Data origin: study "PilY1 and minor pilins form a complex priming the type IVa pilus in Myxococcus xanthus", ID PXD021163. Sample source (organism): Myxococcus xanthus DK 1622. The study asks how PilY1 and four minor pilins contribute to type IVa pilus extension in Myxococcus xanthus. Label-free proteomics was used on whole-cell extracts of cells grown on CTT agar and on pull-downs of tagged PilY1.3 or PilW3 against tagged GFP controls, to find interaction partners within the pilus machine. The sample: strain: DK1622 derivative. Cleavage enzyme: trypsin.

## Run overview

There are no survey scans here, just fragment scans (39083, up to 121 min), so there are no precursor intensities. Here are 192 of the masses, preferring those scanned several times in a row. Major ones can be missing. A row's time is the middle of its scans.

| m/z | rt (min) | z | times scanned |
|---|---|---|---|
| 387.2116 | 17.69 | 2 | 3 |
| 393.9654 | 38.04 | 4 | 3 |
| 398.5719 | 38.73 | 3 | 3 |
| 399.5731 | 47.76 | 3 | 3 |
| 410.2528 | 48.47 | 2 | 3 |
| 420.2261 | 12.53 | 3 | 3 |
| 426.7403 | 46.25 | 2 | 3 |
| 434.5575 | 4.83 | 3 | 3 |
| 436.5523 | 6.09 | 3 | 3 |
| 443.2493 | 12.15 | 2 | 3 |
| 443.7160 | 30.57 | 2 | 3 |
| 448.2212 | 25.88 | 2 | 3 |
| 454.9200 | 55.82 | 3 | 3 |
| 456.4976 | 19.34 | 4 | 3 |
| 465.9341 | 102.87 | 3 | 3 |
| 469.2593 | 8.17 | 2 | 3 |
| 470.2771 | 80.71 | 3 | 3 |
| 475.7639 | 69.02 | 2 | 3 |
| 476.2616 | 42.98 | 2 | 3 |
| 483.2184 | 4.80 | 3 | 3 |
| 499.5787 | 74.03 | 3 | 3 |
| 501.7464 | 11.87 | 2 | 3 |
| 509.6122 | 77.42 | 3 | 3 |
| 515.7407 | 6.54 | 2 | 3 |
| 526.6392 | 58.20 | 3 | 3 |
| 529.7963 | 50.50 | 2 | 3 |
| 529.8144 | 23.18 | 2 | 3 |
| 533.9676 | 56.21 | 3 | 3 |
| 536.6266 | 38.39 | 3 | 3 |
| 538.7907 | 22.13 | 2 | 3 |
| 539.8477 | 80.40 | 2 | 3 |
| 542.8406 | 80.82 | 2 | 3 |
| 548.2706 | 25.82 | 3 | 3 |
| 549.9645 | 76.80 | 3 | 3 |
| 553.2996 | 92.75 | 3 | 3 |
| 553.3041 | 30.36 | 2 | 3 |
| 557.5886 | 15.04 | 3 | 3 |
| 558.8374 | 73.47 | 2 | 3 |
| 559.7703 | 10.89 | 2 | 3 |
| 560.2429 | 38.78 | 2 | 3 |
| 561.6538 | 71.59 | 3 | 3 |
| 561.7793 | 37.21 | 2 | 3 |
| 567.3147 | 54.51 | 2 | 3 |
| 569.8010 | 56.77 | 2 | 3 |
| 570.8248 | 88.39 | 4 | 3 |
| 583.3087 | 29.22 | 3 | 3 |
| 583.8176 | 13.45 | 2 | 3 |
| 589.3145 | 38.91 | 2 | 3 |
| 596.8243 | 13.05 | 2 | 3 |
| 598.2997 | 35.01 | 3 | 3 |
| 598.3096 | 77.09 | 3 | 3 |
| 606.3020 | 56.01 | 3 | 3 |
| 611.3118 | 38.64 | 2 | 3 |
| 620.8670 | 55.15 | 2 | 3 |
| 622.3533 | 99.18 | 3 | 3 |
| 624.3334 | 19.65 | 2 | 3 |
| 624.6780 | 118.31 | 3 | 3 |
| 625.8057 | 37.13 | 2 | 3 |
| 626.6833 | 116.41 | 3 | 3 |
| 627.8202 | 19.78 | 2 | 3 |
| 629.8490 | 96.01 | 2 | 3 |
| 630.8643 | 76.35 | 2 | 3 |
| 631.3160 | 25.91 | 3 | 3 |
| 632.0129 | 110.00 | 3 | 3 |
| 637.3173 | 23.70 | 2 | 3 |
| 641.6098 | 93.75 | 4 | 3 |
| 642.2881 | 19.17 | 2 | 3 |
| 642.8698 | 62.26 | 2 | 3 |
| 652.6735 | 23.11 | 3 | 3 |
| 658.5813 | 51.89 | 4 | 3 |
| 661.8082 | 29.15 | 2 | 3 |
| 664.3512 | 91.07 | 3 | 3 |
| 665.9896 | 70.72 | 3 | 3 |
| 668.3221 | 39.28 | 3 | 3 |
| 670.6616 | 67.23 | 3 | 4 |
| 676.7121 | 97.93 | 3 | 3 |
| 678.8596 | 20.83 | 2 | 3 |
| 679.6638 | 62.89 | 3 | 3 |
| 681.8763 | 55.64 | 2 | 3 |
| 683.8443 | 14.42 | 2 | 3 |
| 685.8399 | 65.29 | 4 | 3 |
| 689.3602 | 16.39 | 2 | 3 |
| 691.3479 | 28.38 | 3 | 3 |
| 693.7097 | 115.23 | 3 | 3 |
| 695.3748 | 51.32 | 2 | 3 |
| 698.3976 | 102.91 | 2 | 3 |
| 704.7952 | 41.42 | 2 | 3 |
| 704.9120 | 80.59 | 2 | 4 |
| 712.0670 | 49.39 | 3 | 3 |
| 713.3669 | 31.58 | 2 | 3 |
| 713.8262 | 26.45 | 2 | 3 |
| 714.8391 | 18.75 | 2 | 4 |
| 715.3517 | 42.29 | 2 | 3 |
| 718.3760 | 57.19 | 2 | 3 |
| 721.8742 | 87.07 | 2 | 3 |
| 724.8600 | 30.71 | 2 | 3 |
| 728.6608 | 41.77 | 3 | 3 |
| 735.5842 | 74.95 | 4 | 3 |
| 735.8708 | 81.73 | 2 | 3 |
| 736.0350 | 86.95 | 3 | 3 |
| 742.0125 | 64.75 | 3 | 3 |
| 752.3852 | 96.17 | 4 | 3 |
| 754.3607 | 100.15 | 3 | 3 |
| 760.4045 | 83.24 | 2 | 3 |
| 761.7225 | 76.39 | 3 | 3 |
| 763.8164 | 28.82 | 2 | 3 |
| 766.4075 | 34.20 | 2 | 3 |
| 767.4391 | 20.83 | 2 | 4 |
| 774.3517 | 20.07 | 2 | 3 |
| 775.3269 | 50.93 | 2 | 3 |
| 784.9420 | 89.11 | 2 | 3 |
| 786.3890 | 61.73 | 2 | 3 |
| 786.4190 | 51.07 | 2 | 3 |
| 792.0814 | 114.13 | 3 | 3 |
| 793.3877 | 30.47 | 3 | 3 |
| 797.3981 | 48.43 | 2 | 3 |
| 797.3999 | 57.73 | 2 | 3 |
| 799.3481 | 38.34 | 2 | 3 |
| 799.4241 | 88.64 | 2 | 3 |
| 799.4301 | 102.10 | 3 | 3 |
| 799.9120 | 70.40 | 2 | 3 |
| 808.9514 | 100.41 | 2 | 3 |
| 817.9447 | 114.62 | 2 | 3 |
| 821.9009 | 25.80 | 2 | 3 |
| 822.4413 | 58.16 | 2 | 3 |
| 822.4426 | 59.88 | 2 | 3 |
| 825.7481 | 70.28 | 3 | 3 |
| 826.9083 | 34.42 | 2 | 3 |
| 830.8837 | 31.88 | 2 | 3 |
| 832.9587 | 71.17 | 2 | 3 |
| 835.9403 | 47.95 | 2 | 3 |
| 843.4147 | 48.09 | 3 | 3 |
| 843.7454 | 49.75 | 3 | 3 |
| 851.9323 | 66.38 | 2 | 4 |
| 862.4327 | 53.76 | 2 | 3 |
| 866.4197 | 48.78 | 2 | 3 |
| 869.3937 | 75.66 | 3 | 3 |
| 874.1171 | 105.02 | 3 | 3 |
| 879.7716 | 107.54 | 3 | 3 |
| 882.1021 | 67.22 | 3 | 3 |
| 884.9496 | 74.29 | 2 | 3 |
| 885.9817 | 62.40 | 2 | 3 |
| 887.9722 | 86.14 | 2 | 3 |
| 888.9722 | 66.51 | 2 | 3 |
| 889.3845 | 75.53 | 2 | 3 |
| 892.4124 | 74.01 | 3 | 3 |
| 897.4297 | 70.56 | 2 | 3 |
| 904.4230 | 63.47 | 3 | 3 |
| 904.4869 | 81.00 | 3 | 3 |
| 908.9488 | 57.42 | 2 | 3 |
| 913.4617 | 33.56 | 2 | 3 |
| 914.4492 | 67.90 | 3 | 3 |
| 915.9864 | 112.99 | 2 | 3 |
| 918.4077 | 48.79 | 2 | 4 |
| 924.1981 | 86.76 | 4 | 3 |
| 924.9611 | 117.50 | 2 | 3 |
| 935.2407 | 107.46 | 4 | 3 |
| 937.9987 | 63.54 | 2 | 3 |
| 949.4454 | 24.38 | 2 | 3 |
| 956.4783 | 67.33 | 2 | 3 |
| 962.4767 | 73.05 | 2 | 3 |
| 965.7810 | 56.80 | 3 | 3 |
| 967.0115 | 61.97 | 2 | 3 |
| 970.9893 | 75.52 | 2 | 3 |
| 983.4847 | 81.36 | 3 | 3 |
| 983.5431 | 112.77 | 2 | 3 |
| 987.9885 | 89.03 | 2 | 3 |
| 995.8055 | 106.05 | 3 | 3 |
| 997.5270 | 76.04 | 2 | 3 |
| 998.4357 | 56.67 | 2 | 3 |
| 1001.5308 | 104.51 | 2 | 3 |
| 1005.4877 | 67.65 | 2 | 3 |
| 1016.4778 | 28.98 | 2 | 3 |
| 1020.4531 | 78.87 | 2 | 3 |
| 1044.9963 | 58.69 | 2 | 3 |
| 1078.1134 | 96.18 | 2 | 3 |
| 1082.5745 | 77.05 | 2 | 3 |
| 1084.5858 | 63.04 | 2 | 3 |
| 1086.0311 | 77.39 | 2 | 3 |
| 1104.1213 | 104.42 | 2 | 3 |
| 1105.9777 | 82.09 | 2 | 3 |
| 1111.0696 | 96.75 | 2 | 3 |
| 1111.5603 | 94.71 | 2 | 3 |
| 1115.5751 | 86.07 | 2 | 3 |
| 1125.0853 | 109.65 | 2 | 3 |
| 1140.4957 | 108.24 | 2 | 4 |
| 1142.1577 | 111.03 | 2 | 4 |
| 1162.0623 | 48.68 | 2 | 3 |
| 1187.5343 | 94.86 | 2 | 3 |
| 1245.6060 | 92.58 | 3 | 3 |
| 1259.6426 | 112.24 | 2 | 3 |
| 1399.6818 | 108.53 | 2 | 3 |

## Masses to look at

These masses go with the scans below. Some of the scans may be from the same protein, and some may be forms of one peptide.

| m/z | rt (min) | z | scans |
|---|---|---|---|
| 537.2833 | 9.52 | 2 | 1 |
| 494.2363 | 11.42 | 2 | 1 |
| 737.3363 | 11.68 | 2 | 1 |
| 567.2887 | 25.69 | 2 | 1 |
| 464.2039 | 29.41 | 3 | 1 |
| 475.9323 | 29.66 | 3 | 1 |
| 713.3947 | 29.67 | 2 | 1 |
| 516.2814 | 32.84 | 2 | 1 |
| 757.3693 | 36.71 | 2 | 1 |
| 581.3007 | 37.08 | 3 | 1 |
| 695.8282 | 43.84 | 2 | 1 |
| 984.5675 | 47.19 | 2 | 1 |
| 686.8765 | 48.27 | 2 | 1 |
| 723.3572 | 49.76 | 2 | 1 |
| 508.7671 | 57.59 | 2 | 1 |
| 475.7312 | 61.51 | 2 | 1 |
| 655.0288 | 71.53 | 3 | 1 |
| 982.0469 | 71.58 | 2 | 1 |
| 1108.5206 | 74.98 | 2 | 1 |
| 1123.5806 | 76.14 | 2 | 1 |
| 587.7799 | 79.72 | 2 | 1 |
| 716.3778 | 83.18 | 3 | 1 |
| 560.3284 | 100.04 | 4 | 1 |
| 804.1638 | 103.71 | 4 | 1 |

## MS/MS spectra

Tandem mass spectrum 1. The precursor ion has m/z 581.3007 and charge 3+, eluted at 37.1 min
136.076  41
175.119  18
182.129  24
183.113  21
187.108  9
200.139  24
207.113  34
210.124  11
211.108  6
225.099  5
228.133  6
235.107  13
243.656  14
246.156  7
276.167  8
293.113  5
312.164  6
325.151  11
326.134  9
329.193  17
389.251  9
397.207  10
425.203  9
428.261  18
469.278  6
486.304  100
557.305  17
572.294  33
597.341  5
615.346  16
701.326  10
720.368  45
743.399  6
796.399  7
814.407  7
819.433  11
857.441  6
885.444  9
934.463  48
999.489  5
Fragment matches:
175.119	y1 +R
276.167	y2 +T
389.251	y3 +L
486.304	y4 +P
243.656	y4^2
615.346	y5 +E
743.399	y6 +Q
857.441	y7 +N
235.107	b2 +AY
701.326	b6
814.407	b7 +I
885.444	b8 +A
999.489	b9 +N
469.278	y4-NH3
597.341	y5-H2O
796.399	b7-H2O
207.113	a2
225.099	int(HS)
136.076	imm. Y
Candidate peptides:
1) AYIEHSIANQEPLTR | very strong

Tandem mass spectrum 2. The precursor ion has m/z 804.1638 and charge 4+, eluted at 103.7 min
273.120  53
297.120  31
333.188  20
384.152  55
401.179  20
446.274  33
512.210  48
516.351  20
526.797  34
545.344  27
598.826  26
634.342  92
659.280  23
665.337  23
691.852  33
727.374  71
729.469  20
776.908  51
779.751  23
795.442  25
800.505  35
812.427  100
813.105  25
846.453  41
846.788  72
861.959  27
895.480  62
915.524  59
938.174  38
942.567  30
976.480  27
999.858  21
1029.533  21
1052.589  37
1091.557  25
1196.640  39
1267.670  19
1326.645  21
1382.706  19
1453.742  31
Fragment matches:
333.188	y3 +ASR
446.274	y4 +L
545.344	y5 +V
729.469	y7 +AL
800.505	y8 +A
915.524	y9 +D
1052.589	y10 +H
526.797	y10^2
1196.640	y12 +GS
598.826	y12^2
1267.670	y13 +A
634.342	y13^2
1382.706	y14 +D
691.852	y14^2
1453.742	y15 +A
727.374	y15^2
776.908	y16^2 +V
812.427	y17^2 +A
861.959	y18^2 +V
779.751	y23^3
846.453	y25^3 +TV
895.480	y26^3 +F
938.174	y27^3 +Q
999.858	y29^3 +GQ
384.152	b4-H2O
512.210	b5-H2O
659.280	b6-H2O
1326.645	b12-H2O
273.120	int(SGQ)
401.179	int(SGQQ)
846.788	y25^3 13C
Candidate peptides:
1) ESGQQFTVRPDVFVAVADAGSHDAALVLASR | very strong

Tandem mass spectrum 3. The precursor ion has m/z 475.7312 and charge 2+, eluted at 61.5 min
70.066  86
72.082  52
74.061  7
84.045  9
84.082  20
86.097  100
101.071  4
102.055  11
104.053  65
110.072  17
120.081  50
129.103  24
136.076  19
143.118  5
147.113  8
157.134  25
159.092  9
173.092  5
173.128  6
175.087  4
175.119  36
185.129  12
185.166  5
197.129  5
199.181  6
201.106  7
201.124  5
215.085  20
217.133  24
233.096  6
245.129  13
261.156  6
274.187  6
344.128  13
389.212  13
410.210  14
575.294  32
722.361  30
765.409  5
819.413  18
Fragment matches:
175.119	y1 +R
389.212	y3 +VD
575.294	y4 +W
722.361	y5 +F
819.413	y6 +P
410.210	y6^2
201.106	a2
217.133	int(PF-CO)
245.129	int(PF)
70.066	imm. P
72.082	imm. V
104.053	imm. M
120.081	imm. F
159.092	imm. W
Candidate peptides:
1) MPFWVDR | very strong

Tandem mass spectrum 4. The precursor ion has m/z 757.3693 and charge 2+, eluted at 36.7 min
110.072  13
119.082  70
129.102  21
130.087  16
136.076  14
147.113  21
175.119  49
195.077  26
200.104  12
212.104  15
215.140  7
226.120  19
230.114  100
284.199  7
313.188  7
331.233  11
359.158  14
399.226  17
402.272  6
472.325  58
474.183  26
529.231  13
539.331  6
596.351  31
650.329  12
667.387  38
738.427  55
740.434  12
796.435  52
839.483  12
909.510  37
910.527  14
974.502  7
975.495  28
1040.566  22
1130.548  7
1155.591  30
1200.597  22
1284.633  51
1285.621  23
Fragment matches:
147.113	y1 +K
331.233	y3 +AL
402.272	y4 +A
539.331	y5 +H
596.351	y6 +G
667.387	y7 +A
796.435	y8 +E
909.510	y9 +L
1040.566	y10 +M
1155.591	y11 +D
1284.633	y12 +E
230.114	b2 +TQ
359.158	b3 +E
474.183	b4 +D
129.102	y1-H2O
130.087	y1-NH3
212.104	b2-H2O
110.072	imm. H
Candidate peptides:
1) TQEDMLEAGHAALK | very strong

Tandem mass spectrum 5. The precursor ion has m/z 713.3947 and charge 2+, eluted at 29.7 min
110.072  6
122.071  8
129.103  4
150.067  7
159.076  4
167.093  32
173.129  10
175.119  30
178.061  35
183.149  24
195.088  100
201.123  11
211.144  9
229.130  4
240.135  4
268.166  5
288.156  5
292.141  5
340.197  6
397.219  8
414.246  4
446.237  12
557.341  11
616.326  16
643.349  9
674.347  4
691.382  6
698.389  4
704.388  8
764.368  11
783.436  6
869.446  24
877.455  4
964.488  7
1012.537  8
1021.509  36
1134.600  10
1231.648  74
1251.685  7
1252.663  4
Fragment matches:
175.119	y1 +R
414.246	y4 +PAA
643.349	y7 +GTA
869.446	y9 +PE
201.123	b2 +SL
288.156	b3 +S
557.341	b5 +LR
783.436	b7 +PE
1012.537	b10 +GTA
229.130	y2-NH3
397.219	y4-NH3
173.129	a2
704.388	p-H2O^2
240.135	int(APA)
Candidate peptides:
1) SLSLRPEGTAPAAR | strong
Another precursor seems to contribute: GHPIGSLTQMGTAR, 2+, precursor 713.37. Ions: b2 195.088, b3 292.141, y7 764.368, y8 877.455, y9 964.488, y10 1021.509, y11 1134.600, y12 1231.648

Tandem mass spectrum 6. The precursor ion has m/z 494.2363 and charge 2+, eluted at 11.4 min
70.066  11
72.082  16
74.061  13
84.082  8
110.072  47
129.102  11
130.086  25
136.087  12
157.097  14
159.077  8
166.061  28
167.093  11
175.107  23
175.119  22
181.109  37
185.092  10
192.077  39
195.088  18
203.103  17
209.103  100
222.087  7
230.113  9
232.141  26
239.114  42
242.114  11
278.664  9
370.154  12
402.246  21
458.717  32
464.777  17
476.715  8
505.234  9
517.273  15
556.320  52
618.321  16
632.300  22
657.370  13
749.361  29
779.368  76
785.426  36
Fragment matches:
175.119	y1 +R
402.246	y3 +VQ
517.273	y4 +D
632.300	y5 +D
779.368	y6 +F
458.717	y7^2 +H
209.103	b2 +AH
181.109	a2
72.082	imm. V
110.072	imm. H
Candidate peptides:
1) AHFDDVQR | very strong

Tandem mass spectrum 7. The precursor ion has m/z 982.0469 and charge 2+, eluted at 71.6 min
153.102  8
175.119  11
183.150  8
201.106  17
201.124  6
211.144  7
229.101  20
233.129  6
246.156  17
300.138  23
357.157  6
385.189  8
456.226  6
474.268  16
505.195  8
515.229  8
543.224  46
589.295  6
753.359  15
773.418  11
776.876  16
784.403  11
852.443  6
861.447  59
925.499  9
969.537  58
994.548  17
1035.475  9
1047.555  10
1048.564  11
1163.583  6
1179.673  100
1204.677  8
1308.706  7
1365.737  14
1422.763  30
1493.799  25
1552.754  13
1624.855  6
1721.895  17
Fragment matches:
175.119	y1 +R
246.156	y2 +A
474.268	y4 +EV
589.295	y5 +D
773.418	y7 +AL
969.537	y9 +PV
1179.673	y11 +PI
1308.706	y12 +E
1365.737	y13 +G
1422.763	y14 +G
1493.799	y15 +A
1721.895	y17 +PM
861.447	y17^2
925.499	y18^2 +K
784.403	b8
994.548	b10 +PI
852.443	y17-H2O^2
183.150	int(PI-CO)
201.106	int(PM-CO)
211.144	int(PI)
229.101	int(PM)
300.138	int(PMA)
357.157	int(PMAG)
543.224	int(PMAGGE)
Candidate peptides:
1) LKPMAGGEPIPVALDEVAR | strong

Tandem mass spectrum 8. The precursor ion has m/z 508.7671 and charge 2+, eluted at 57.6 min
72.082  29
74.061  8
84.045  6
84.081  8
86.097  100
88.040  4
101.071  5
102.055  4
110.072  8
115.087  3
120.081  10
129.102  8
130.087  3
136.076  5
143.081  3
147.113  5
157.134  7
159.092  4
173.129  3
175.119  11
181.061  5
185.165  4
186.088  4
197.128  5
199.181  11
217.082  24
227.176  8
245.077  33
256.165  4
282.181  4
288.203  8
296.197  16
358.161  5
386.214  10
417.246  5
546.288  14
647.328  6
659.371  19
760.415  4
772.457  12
Fragment matches:
175.119	y1 +R
288.203	y2 +L
417.246	y3 +E
546.288	y4 +E
659.371	y5 +L
772.457	y6 +L
245.077	b2 +DE
358.161	b3 +L
88.040	a1
217.082	a2
199.181	int(LL-CO)
227.176	int(LL)
84.045	imm. E-H2O
86.097	imm. L/I
102.055	imm. E
Candidate peptides:
1) DELLEELR | very strong

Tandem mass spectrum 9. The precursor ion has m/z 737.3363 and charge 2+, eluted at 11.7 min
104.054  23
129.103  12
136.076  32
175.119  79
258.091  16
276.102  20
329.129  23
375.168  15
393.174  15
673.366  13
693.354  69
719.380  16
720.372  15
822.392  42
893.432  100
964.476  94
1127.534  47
Fragment matches:
175.119	y1 +R
693.354	y6
822.392	y7 +E
893.432	y8 +A
964.476	y9 +A
1127.534	y10 +Y
276.102	b3 +MGS
258.091	b3-H2O
329.129	b4-H2O
393.174	int(SAYA)
104.054	imm. M
136.076	imm. Y
Candidate peptides:
1) MGSAYAAESSDTKR | very strong

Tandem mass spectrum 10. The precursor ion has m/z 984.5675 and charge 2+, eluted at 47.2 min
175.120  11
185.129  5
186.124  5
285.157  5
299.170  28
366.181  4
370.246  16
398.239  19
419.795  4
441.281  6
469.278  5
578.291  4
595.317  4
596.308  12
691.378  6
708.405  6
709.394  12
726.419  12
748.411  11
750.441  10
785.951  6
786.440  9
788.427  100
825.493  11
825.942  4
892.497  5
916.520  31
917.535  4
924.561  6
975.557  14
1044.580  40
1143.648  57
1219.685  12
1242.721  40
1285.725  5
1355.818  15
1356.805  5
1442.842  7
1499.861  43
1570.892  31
Fragment matches:
175.120	y1 +R
691.378	y7
788.427	y8 +P
916.520	y9 +K
1044.580	y10 +Q
1143.648	y11 +V
1242.721	y12 +V
1355.818	y13 +L
1442.842	y14 +S
1499.861	y15 +G
750.441	y15^2
1570.892	y16 +A
785.951	y16^2
892.497	y18^2 +NV
185.129	b2 +LA
299.170	b3 +N
398.239	b4 +V
469.278	b5 +A
726.419	b8 +GSL
825.493	b9 +V
924.561	b10 +V
595.317	b7-H2O
596.308	b7-NH3
708.405	b8-H2O
709.394	b8-NH3
370.246	a4
441.281	a5
975.557	p-H2O^2
285.157	int(ANV)
Candidate peptides:
1) LANVAGSLVVQKPGTATVSR | very strong

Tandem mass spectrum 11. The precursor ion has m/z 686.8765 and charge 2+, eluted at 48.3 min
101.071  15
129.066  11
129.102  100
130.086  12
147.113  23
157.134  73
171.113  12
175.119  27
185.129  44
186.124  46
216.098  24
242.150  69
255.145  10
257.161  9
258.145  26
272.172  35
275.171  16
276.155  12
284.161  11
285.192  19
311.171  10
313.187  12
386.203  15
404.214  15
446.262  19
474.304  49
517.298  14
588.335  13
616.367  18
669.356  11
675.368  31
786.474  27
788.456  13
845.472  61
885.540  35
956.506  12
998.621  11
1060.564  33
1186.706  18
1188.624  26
Fragment matches:
147.113	y1 +K
275.171	y2 +Q
404.214	y3 +E
517.298	y4 +L
588.335	y5 +A
675.368	y6 +S
788.456	y7 +L
845.472	y8 +G
1060.564	y10 +SQ
1188.624	y12 +GA
185.129	b2 +AL
242.150	b3 +G
313.187	b4 +A
129.102	y1-H2O
130.086	y1-NH3
257.161	y2-H2O
258.145	y2-NH3
386.203	y3-H2O
956.506	y9-NH3
157.134	a2
285.192	a4
129.066	int(GA)
171.113	int(LG)
216.098	int(SQ)
101.071	imm. Q
Candidate peptides:
1) ALGASQGLSALEQK | very strong
Another precursor seems to contribute: GKSTIVVAGIGIEK, 2+, precursor 686.42. Ions: b2 186.124, y2 276.155, y4 446.262, y6 616.367, y8 786.474, y9 885.540, y10 998.621, y12 1186.706

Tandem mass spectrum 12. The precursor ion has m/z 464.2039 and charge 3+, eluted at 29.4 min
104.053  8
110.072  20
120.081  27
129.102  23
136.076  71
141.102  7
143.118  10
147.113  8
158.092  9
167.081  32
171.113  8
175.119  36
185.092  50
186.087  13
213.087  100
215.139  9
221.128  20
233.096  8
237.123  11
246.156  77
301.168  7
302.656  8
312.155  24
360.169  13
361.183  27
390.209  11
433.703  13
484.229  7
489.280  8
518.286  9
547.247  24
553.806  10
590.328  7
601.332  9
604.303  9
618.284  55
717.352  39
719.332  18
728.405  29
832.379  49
Fragment matches:
175.119	y1 +R
361.183	y3 +AD
489.280	y4 +K
604.303	y5 +D
302.656	y5^2
719.332	y6 +N(deam)
360.169	y6^2
433.703	y7^2 +F
484.229	y8^2 +T
158.092	y1-NH3
233.096	a2
104.053	imm. M
120.081	imm. F
136.076	imm. Y
Candidate peptides:
1) EMYTFN(deam)DKADR | very strong

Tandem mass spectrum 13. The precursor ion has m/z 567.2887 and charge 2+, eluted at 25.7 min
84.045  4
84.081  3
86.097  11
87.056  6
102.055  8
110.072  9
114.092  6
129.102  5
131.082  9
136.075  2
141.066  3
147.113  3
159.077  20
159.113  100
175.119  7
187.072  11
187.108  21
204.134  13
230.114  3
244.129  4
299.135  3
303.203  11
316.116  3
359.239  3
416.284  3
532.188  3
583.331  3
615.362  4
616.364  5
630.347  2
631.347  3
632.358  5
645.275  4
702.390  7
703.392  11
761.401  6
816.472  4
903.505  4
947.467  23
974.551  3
Fragment matches:
147.113	y1 +K
204.134	y2 +G
303.203	y3 +V
416.284	y4 +I
632.358	y6 +TD
761.401	y7 +E
947.467	y9 +GE
187.108	b2 +SV
244.129	b3 +G
129.102	y1-H2O
159.113	a2
159.077	int(GE-CO)
187.072	int(GE)
316.116	int(GEE)
84.045	imm. E-H2O
84.081	imm. K-NH3
86.097	imm. L/I
102.055	imm. E
Candidate peptides:
1) SVGEETDIVGK | very strong

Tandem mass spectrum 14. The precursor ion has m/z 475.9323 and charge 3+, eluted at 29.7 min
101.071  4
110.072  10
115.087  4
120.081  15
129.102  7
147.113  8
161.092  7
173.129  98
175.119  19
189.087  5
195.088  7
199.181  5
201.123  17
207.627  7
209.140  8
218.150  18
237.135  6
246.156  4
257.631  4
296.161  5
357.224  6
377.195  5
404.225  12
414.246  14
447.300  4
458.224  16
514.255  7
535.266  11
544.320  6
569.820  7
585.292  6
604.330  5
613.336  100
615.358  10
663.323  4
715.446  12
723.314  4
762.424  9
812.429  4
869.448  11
Same neutral mass as scan 5, in a different charge state and at about the same time. The peaks in common include that scan's b2, y1, y4 and y9.
Fragment matches:
175.119	y1 +R
246.156	y2 +A
414.246	y4 +PA
207.627	y4^2
869.448	y9
569.820	y11^2 +LR
613.336	y12^2 +S
201.123	b2 +SL
604.330	y12-H2O^2
173.129	a2
357.224	int(SLR)
Candidate peptides:
1) SLSLRPEGTAPAAR | strong

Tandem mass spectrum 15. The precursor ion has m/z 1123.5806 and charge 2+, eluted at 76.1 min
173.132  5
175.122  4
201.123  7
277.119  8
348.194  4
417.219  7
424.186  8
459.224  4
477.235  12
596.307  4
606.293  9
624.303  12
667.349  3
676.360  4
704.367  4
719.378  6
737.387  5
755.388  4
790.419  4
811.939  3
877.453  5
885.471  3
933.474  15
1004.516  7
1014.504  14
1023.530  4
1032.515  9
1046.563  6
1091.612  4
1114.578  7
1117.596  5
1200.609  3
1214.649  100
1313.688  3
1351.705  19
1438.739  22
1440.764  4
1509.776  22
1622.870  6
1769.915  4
Fragment matches:
175.122	y1 +R
417.219	y5
704.367	y8 +STV
933.474	y11 +GTA
1046.563	y12 +L
1117.596	y13 +A
1214.649	y14 +P
1351.705	y15 +H
676.360	y15^2
1438.739	y16 +S
1509.776	y17 +A
755.388	y17^2
1622.870	y18 +I
811.939	y18^2
1769.915	y19 +F
885.471	y19^2
1023.530	y21^2 +FE
201.123	b2 +TV
348.194	b3 +F
477.235	b4 +E
624.303	b5 +F
737.387	b6 +I
1032.515	b9 +ASH
1200.609	b11 +PA
1313.688	b12 +L
667.349	y15-H2O^2
459.224	b4-H2O
606.293	b5-H2O
719.378	b6-H2O
790.419	b7-H2O
877.453	b8-H2O
1014.504	b9-H2O
173.132	a2
596.307	a5
1004.516	a9
1114.578	p-H2O^2
277.119	int(FE)
424.186	int(FEF)
Candidate peptides:
1) TVFEFIASHPALGTASTVGAGGR | very strong

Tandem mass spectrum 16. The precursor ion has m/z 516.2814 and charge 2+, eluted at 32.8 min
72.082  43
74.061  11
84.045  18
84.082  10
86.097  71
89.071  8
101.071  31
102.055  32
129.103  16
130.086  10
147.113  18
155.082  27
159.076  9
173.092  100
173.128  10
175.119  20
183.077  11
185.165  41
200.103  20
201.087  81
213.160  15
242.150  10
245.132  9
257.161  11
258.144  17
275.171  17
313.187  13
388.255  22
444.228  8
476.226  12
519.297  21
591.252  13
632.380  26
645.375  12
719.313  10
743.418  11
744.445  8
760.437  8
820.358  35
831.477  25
Fragment matches:
147.113	y1 +K
275.171	y2 +Q
388.255	y3 +L
519.297	y4 +M
632.380	y5 +L
760.437	y6 +Q
831.477	y7 +A
201.087	b2 +AE
129.103	y1-H2O
130.086	y1-NH3
257.161	y2-H2O
258.144	y2-NH3
743.418	y6-NH3
183.077	b2-H2O
173.092	a2
200.103	int(AQ)
242.150	int(QL)
245.132	int(LM)
313.187	int(AQL)
444.228	int(AQLM)
84.045	imm. E-H2O
84.082	imm. K-NH3
86.097	imm. L/I
101.071	imm. Q
102.055	imm. E
Candidate peptides:
1) AEAQLMLQK | very strong
Another precursor seems to contribute: VLTQDWDR, 2+, precursor 516.76. Ions: y1 175.119, b2 213.160, y3 476.226, y4 591.252, y5 719.313, y6 820.358

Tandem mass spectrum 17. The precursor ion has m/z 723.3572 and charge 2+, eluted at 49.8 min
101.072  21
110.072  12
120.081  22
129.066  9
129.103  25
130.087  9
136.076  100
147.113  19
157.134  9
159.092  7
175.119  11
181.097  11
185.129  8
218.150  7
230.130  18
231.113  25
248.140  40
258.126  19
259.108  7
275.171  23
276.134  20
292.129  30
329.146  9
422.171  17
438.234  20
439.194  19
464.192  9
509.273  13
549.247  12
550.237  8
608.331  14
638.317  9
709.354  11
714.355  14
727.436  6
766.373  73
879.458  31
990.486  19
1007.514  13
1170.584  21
Fragment matches:
147.113	y1 +K
218.150	y2 +A
275.171	y3 +G
438.234	y4 +Y
509.273	y5 +A
638.317	y6 +E
709.354	y7 +A
766.373	y8 +G
879.458	y9 +I
1007.514	y10 +Q
1170.584	y11 +Y
276.134	b2 +QF
439.194	b3 +Y
129.103	y1-H2O
130.087	y1-NH3
258.126	b2-H2O
259.108	b2-NH3
422.171	b3-NH3
549.247	b4-H2O
101.072	a1
248.140	a2
714.355	p-H2O^2
129.066	int(GA)
292.129	int(YQ)
329.146	int(GAEA)
120.081	imm. F
136.076	imm. Y
Candidate peptides:
1) QFYQIGAEAYGAK | very strong

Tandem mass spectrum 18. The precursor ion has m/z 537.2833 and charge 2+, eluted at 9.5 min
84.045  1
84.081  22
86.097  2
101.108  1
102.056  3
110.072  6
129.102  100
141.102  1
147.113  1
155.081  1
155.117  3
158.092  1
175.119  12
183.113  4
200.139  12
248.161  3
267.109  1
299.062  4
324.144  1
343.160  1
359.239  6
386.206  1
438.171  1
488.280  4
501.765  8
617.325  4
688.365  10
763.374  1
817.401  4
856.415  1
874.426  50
Fragment matches:
175.119	y1 +R
359.239	y3 +AL
488.280	y4 +E
617.325	y5 +E
688.365	y6 +A
817.401	y7 +E
874.426	y8 +G
501.765	y9^2 +K
200.139	b2 +AK
386.206	b4 +GE
158.092	y1-NH3
856.415	y8-H2O
183.113	b2-NH3
84.045	imm. E-H2O
84.081	imm. K-NH3
86.097	imm. L/I
101.108	imm. K
102.056	imm. E
Candidate peptides:
1) AKGEAEEALR | very strong

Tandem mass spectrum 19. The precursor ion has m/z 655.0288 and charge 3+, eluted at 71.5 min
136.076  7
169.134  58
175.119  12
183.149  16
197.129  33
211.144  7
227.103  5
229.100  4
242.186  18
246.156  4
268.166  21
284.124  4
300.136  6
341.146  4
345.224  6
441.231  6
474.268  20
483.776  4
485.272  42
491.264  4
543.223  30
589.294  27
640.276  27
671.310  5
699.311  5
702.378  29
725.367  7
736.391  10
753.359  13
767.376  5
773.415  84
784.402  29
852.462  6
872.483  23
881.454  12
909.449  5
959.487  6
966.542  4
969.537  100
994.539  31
The same neutral mass as scan 7, at another charge and at about the same time. Shared peaks include scan 7's b8, b10, y1, y2, y4, y5, y7 and y9.
Fragment matches:
175.119	y1 +R
246.156	y2 +A
345.224	y3 +V
474.268	y4 +E
589.294	y5 +D
702.378	y6 +L
773.415	y7 +A
872.483	y8 +V
969.537	y9 +P
485.272	y9^2
242.186	b2 +LK
784.402	b8
881.454	b9 +P
441.231	b9^2
994.539	b10 +I
767.376	b8-NH3
966.542	a10
169.134	int(PV-CO)
183.149	int(PI-CO)
197.129	int(PV)
211.144	int(PI)
227.103	int(EP)
229.100	int(PM)
268.166	int(PVA)
284.124	int(GEP)
300.136	int(PMA)
341.146	int(GGEP)
543.223	int(PMAGGE)
Candidate peptides:
1) LKPMAGGEPIPVALDEVAR | very strong

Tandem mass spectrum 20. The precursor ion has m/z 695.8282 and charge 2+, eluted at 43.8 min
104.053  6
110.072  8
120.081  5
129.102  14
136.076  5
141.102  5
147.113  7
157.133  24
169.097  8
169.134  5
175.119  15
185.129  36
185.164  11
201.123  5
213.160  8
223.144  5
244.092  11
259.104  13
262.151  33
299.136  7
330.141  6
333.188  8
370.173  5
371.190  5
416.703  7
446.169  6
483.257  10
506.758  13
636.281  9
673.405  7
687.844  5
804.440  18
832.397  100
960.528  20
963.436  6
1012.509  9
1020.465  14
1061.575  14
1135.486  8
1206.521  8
Fragment matches:
175.119	y1 +R
262.151	y2 +S
636.281	y5 +C(cam)VD
832.397	y7 +PV
416.703	y7^2
963.436	y8 +M
1020.465	y9 +G
1135.486	y10 +D
1206.521	y11 +A
185.129	b2 +LA
371.190	b4 +AD
157.133	a2
244.092	int(ADG)
104.053	imm. M
Candidate peptides:
1) LAADGMPVC(cam)VDSR | very strong

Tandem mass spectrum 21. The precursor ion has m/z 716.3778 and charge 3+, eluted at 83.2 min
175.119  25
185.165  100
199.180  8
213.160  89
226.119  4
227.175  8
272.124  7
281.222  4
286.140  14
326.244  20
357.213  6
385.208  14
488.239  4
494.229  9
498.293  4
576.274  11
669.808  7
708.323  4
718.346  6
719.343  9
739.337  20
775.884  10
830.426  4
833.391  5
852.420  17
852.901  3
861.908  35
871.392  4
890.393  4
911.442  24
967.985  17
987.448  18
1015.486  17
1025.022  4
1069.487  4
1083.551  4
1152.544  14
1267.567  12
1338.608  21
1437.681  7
Fragment matches:
175.119	y1 +R
576.274	y5
739.337	y6 +Y
852.420	y7 +I
1015.486	y8 +Y
1152.544	y9 +H
1267.567	y10 +D
1338.608	y11 +A
669.808	y11^2
1437.681	y12 +V
719.343	y12^2
775.884	y13^2 +L
833.391	y14^2 +D
861.908	y15^2 +G
911.442	y16^2 +V
967.985	y17^2 +L
213.160	b2 +VL
326.244	b3 +L
852.901	y15-H2O^2
185.165	a2
199.180	int(LL-CO)
227.175	int(LL)
272.124	int(VGD)
286.140	int(GDL)
385.208	int(LVGD)
Candidate peptides:
1) VLLVGDLVADHYIYGQTDR | very strong

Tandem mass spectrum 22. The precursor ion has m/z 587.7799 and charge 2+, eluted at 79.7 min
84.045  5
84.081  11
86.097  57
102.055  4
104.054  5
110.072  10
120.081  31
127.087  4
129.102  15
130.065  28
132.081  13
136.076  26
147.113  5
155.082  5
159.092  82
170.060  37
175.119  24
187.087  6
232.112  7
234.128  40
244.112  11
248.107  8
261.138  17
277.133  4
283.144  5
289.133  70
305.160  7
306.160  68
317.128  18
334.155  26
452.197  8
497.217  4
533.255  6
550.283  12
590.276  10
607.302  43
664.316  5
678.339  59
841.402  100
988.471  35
Fragment matches:
175.119	y1 +R
550.283	y4 +PMF
607.302	y5 +G
678.339	y6 +A
841.402	y7 +Y
988.471	y8 +F
334.155	b2 +WF
497.217	b3 +Y
305.160	y2-NH3
533.255	y4-NH3
590.276	y5-NH3
306.160	a2
127.087	int(GP-CO)
155.082	int(GP)
104.054	imm. M
120.081	imm. F
136.076	imm. Y
159.092	imm. W
Candidate peptides:
1) WFYAGPMFR | very strong

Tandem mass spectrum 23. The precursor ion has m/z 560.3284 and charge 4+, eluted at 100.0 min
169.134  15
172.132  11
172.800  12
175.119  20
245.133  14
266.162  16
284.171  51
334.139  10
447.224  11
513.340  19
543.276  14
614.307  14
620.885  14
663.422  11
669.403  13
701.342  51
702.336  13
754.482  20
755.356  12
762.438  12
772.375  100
Fragment matches:
284.171	y2 +HK
543.276	y4 +MQ
614.307	y5 +A
701.342	y6 +S
772.375	y7 +A
513.340	b5
754.482	b7 +QL
620.885	b11^2
266.162	y2-H2O
755.356	y7-NH3
245.133	int(LM)
Candidate peptides:
1) KLTAVQLKLMNLIASAMQHK | strong

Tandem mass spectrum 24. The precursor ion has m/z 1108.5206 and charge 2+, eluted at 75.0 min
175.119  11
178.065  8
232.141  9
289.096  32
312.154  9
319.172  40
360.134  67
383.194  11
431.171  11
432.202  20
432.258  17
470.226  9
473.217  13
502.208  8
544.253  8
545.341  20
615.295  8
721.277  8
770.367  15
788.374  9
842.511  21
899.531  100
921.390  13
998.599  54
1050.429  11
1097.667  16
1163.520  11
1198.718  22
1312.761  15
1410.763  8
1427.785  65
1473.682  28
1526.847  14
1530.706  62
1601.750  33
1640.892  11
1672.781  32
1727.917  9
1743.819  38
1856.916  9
Fragment matches:
175.119	y1 +R
432.202	y3 +PC(cam)
721.277	y5 +C(cam)E
921.390	y7 +SL
1050.429	y8 +E
1163.520	y9 +L
1473.682	y12 +PNV
1530.706	y13 +G
1601.750	y14 +A
1672.781	y15 +A
1743.819	y16 +A
1856.916	y17 +I
289.096	b2 +C(cam)Q
360.134	b3 +A
473.217	b4 +I
544.253	b5 +A
615.295	b6 +A
Candidate peptides:
1) C(cam)QAIAAAGPNVLESLC(cam)EPC(cam)R | very strong
Another precursor seems to contribute: ELSASSNVDNTVVGPSILISGR, 2+, precursor 1108.08. Ions: y2 232.141, y3 319.172, y4 432.258, y5 545.341, b8 788.374, y8 842.511, y9 899.531, y10 998.599, y11 1097.667, y12 1198.718, y13 1312.761, y14 1427.785, y15 1526.847, y16 1640.892

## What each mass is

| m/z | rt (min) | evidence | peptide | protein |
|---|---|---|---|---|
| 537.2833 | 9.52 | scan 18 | AKGEAEEALR | hflK |
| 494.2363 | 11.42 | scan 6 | AHFDDVQR | hisS |
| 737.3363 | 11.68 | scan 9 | MGSAYAAESSDTKR | hflK |
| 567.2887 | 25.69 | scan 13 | SVGEETDIVGK | hisS |
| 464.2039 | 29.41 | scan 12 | EMYTFN(deam)DKADR | hisS |
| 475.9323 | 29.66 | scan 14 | SLSLRPEGTAPAAR | hisS |
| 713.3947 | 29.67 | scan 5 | SLSLRPEGTAPAAR | hisS |
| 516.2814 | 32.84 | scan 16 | AEAQLMLQK | Uncharacterized protein (Q1D9J3) |
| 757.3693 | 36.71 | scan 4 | TQEDMLEAGHAALK | D-beta-D-heptose 7-phosphate kinase (Q1D3A1) |
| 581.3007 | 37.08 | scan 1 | AYIEHSIANQEPLTR | hisS |
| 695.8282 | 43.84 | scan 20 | LAADGMPVC(cam)VDSR | D-beta-D-heptose 7-phosphate kinase (Q1D3A1) |
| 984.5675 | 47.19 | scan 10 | LANVAGSLVVQKPGTATVSR | D-beta-D-heptose 7-phosphate kinase (Q1D3A1) |
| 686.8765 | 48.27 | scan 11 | ALGASQGLSALEQK | Uncharacterized protein (Q1D9J3) |
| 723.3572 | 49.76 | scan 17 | QFYQIGAEAYGAK | hisS |
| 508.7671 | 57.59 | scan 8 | DELLEELR | D-beta-D-heptose 7-phosphate kinase (Q1D3A1) |
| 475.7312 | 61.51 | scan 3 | MPFWVDR | hflK |
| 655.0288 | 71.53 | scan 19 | LKPMAGGEPIPVALDEVAR | hisS |
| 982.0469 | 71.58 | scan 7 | LKPMAGGEPIPVALDEVAR | hisS |
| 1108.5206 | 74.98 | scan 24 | C(cam)QAIAAAGPNVLESLC(cam)EPC(cam)R | hisS |
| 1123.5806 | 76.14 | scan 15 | TVFEFIASHPALGTASTVGAGGR | hisS |
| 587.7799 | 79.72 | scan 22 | WFYAGPMFR | hisS |
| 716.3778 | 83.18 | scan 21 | VLLVGDLVADHYIYGQTDR | D-beta-D-heptose 7-phosphate kinase (Q1D3A1) |
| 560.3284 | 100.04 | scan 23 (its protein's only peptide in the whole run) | KLTAVQLKLMNLIASAMQHK | DNA-binding protein (Q1CVK2) (rests on one peptide) |
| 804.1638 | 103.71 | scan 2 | ESGQQFTVRPDVFVAVADAGSHDAALVLASR | hisS |

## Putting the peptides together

- Scans 1, 2, 5, 6, 7, 12, 13, 14, 15, 17, 19, 22 and 24: 11 peptides of Histidine--tRNA ligase (hisS, Q1D613). These scans cover residues 55-114, 125-137, 215-242, 267-289, 320-350 and 397-415 of its 425 residues.
- Scans 3, 9 and 18: 3 peptides of Protein HflK (hflK, Q1D7J9). These scans cover residues 82-88, 113-126 and 260-269 of its 356 residues.
- Scans 4, 8, 10, 20 and 21: 5 peptides of D-beta-D-heptose 7-phosphate kinase (MXAN_4710, Q1D3A1). These scans cover residues 16-34, 178-190, 219-232 and 298-325 of its 328 residues.
- Scans 11 and 16: 2 peptides of Uncharacterized protein (MXAN_2457, Q1D9J3). These scans cover residues 14-27 and 40-48 of its 74 residues.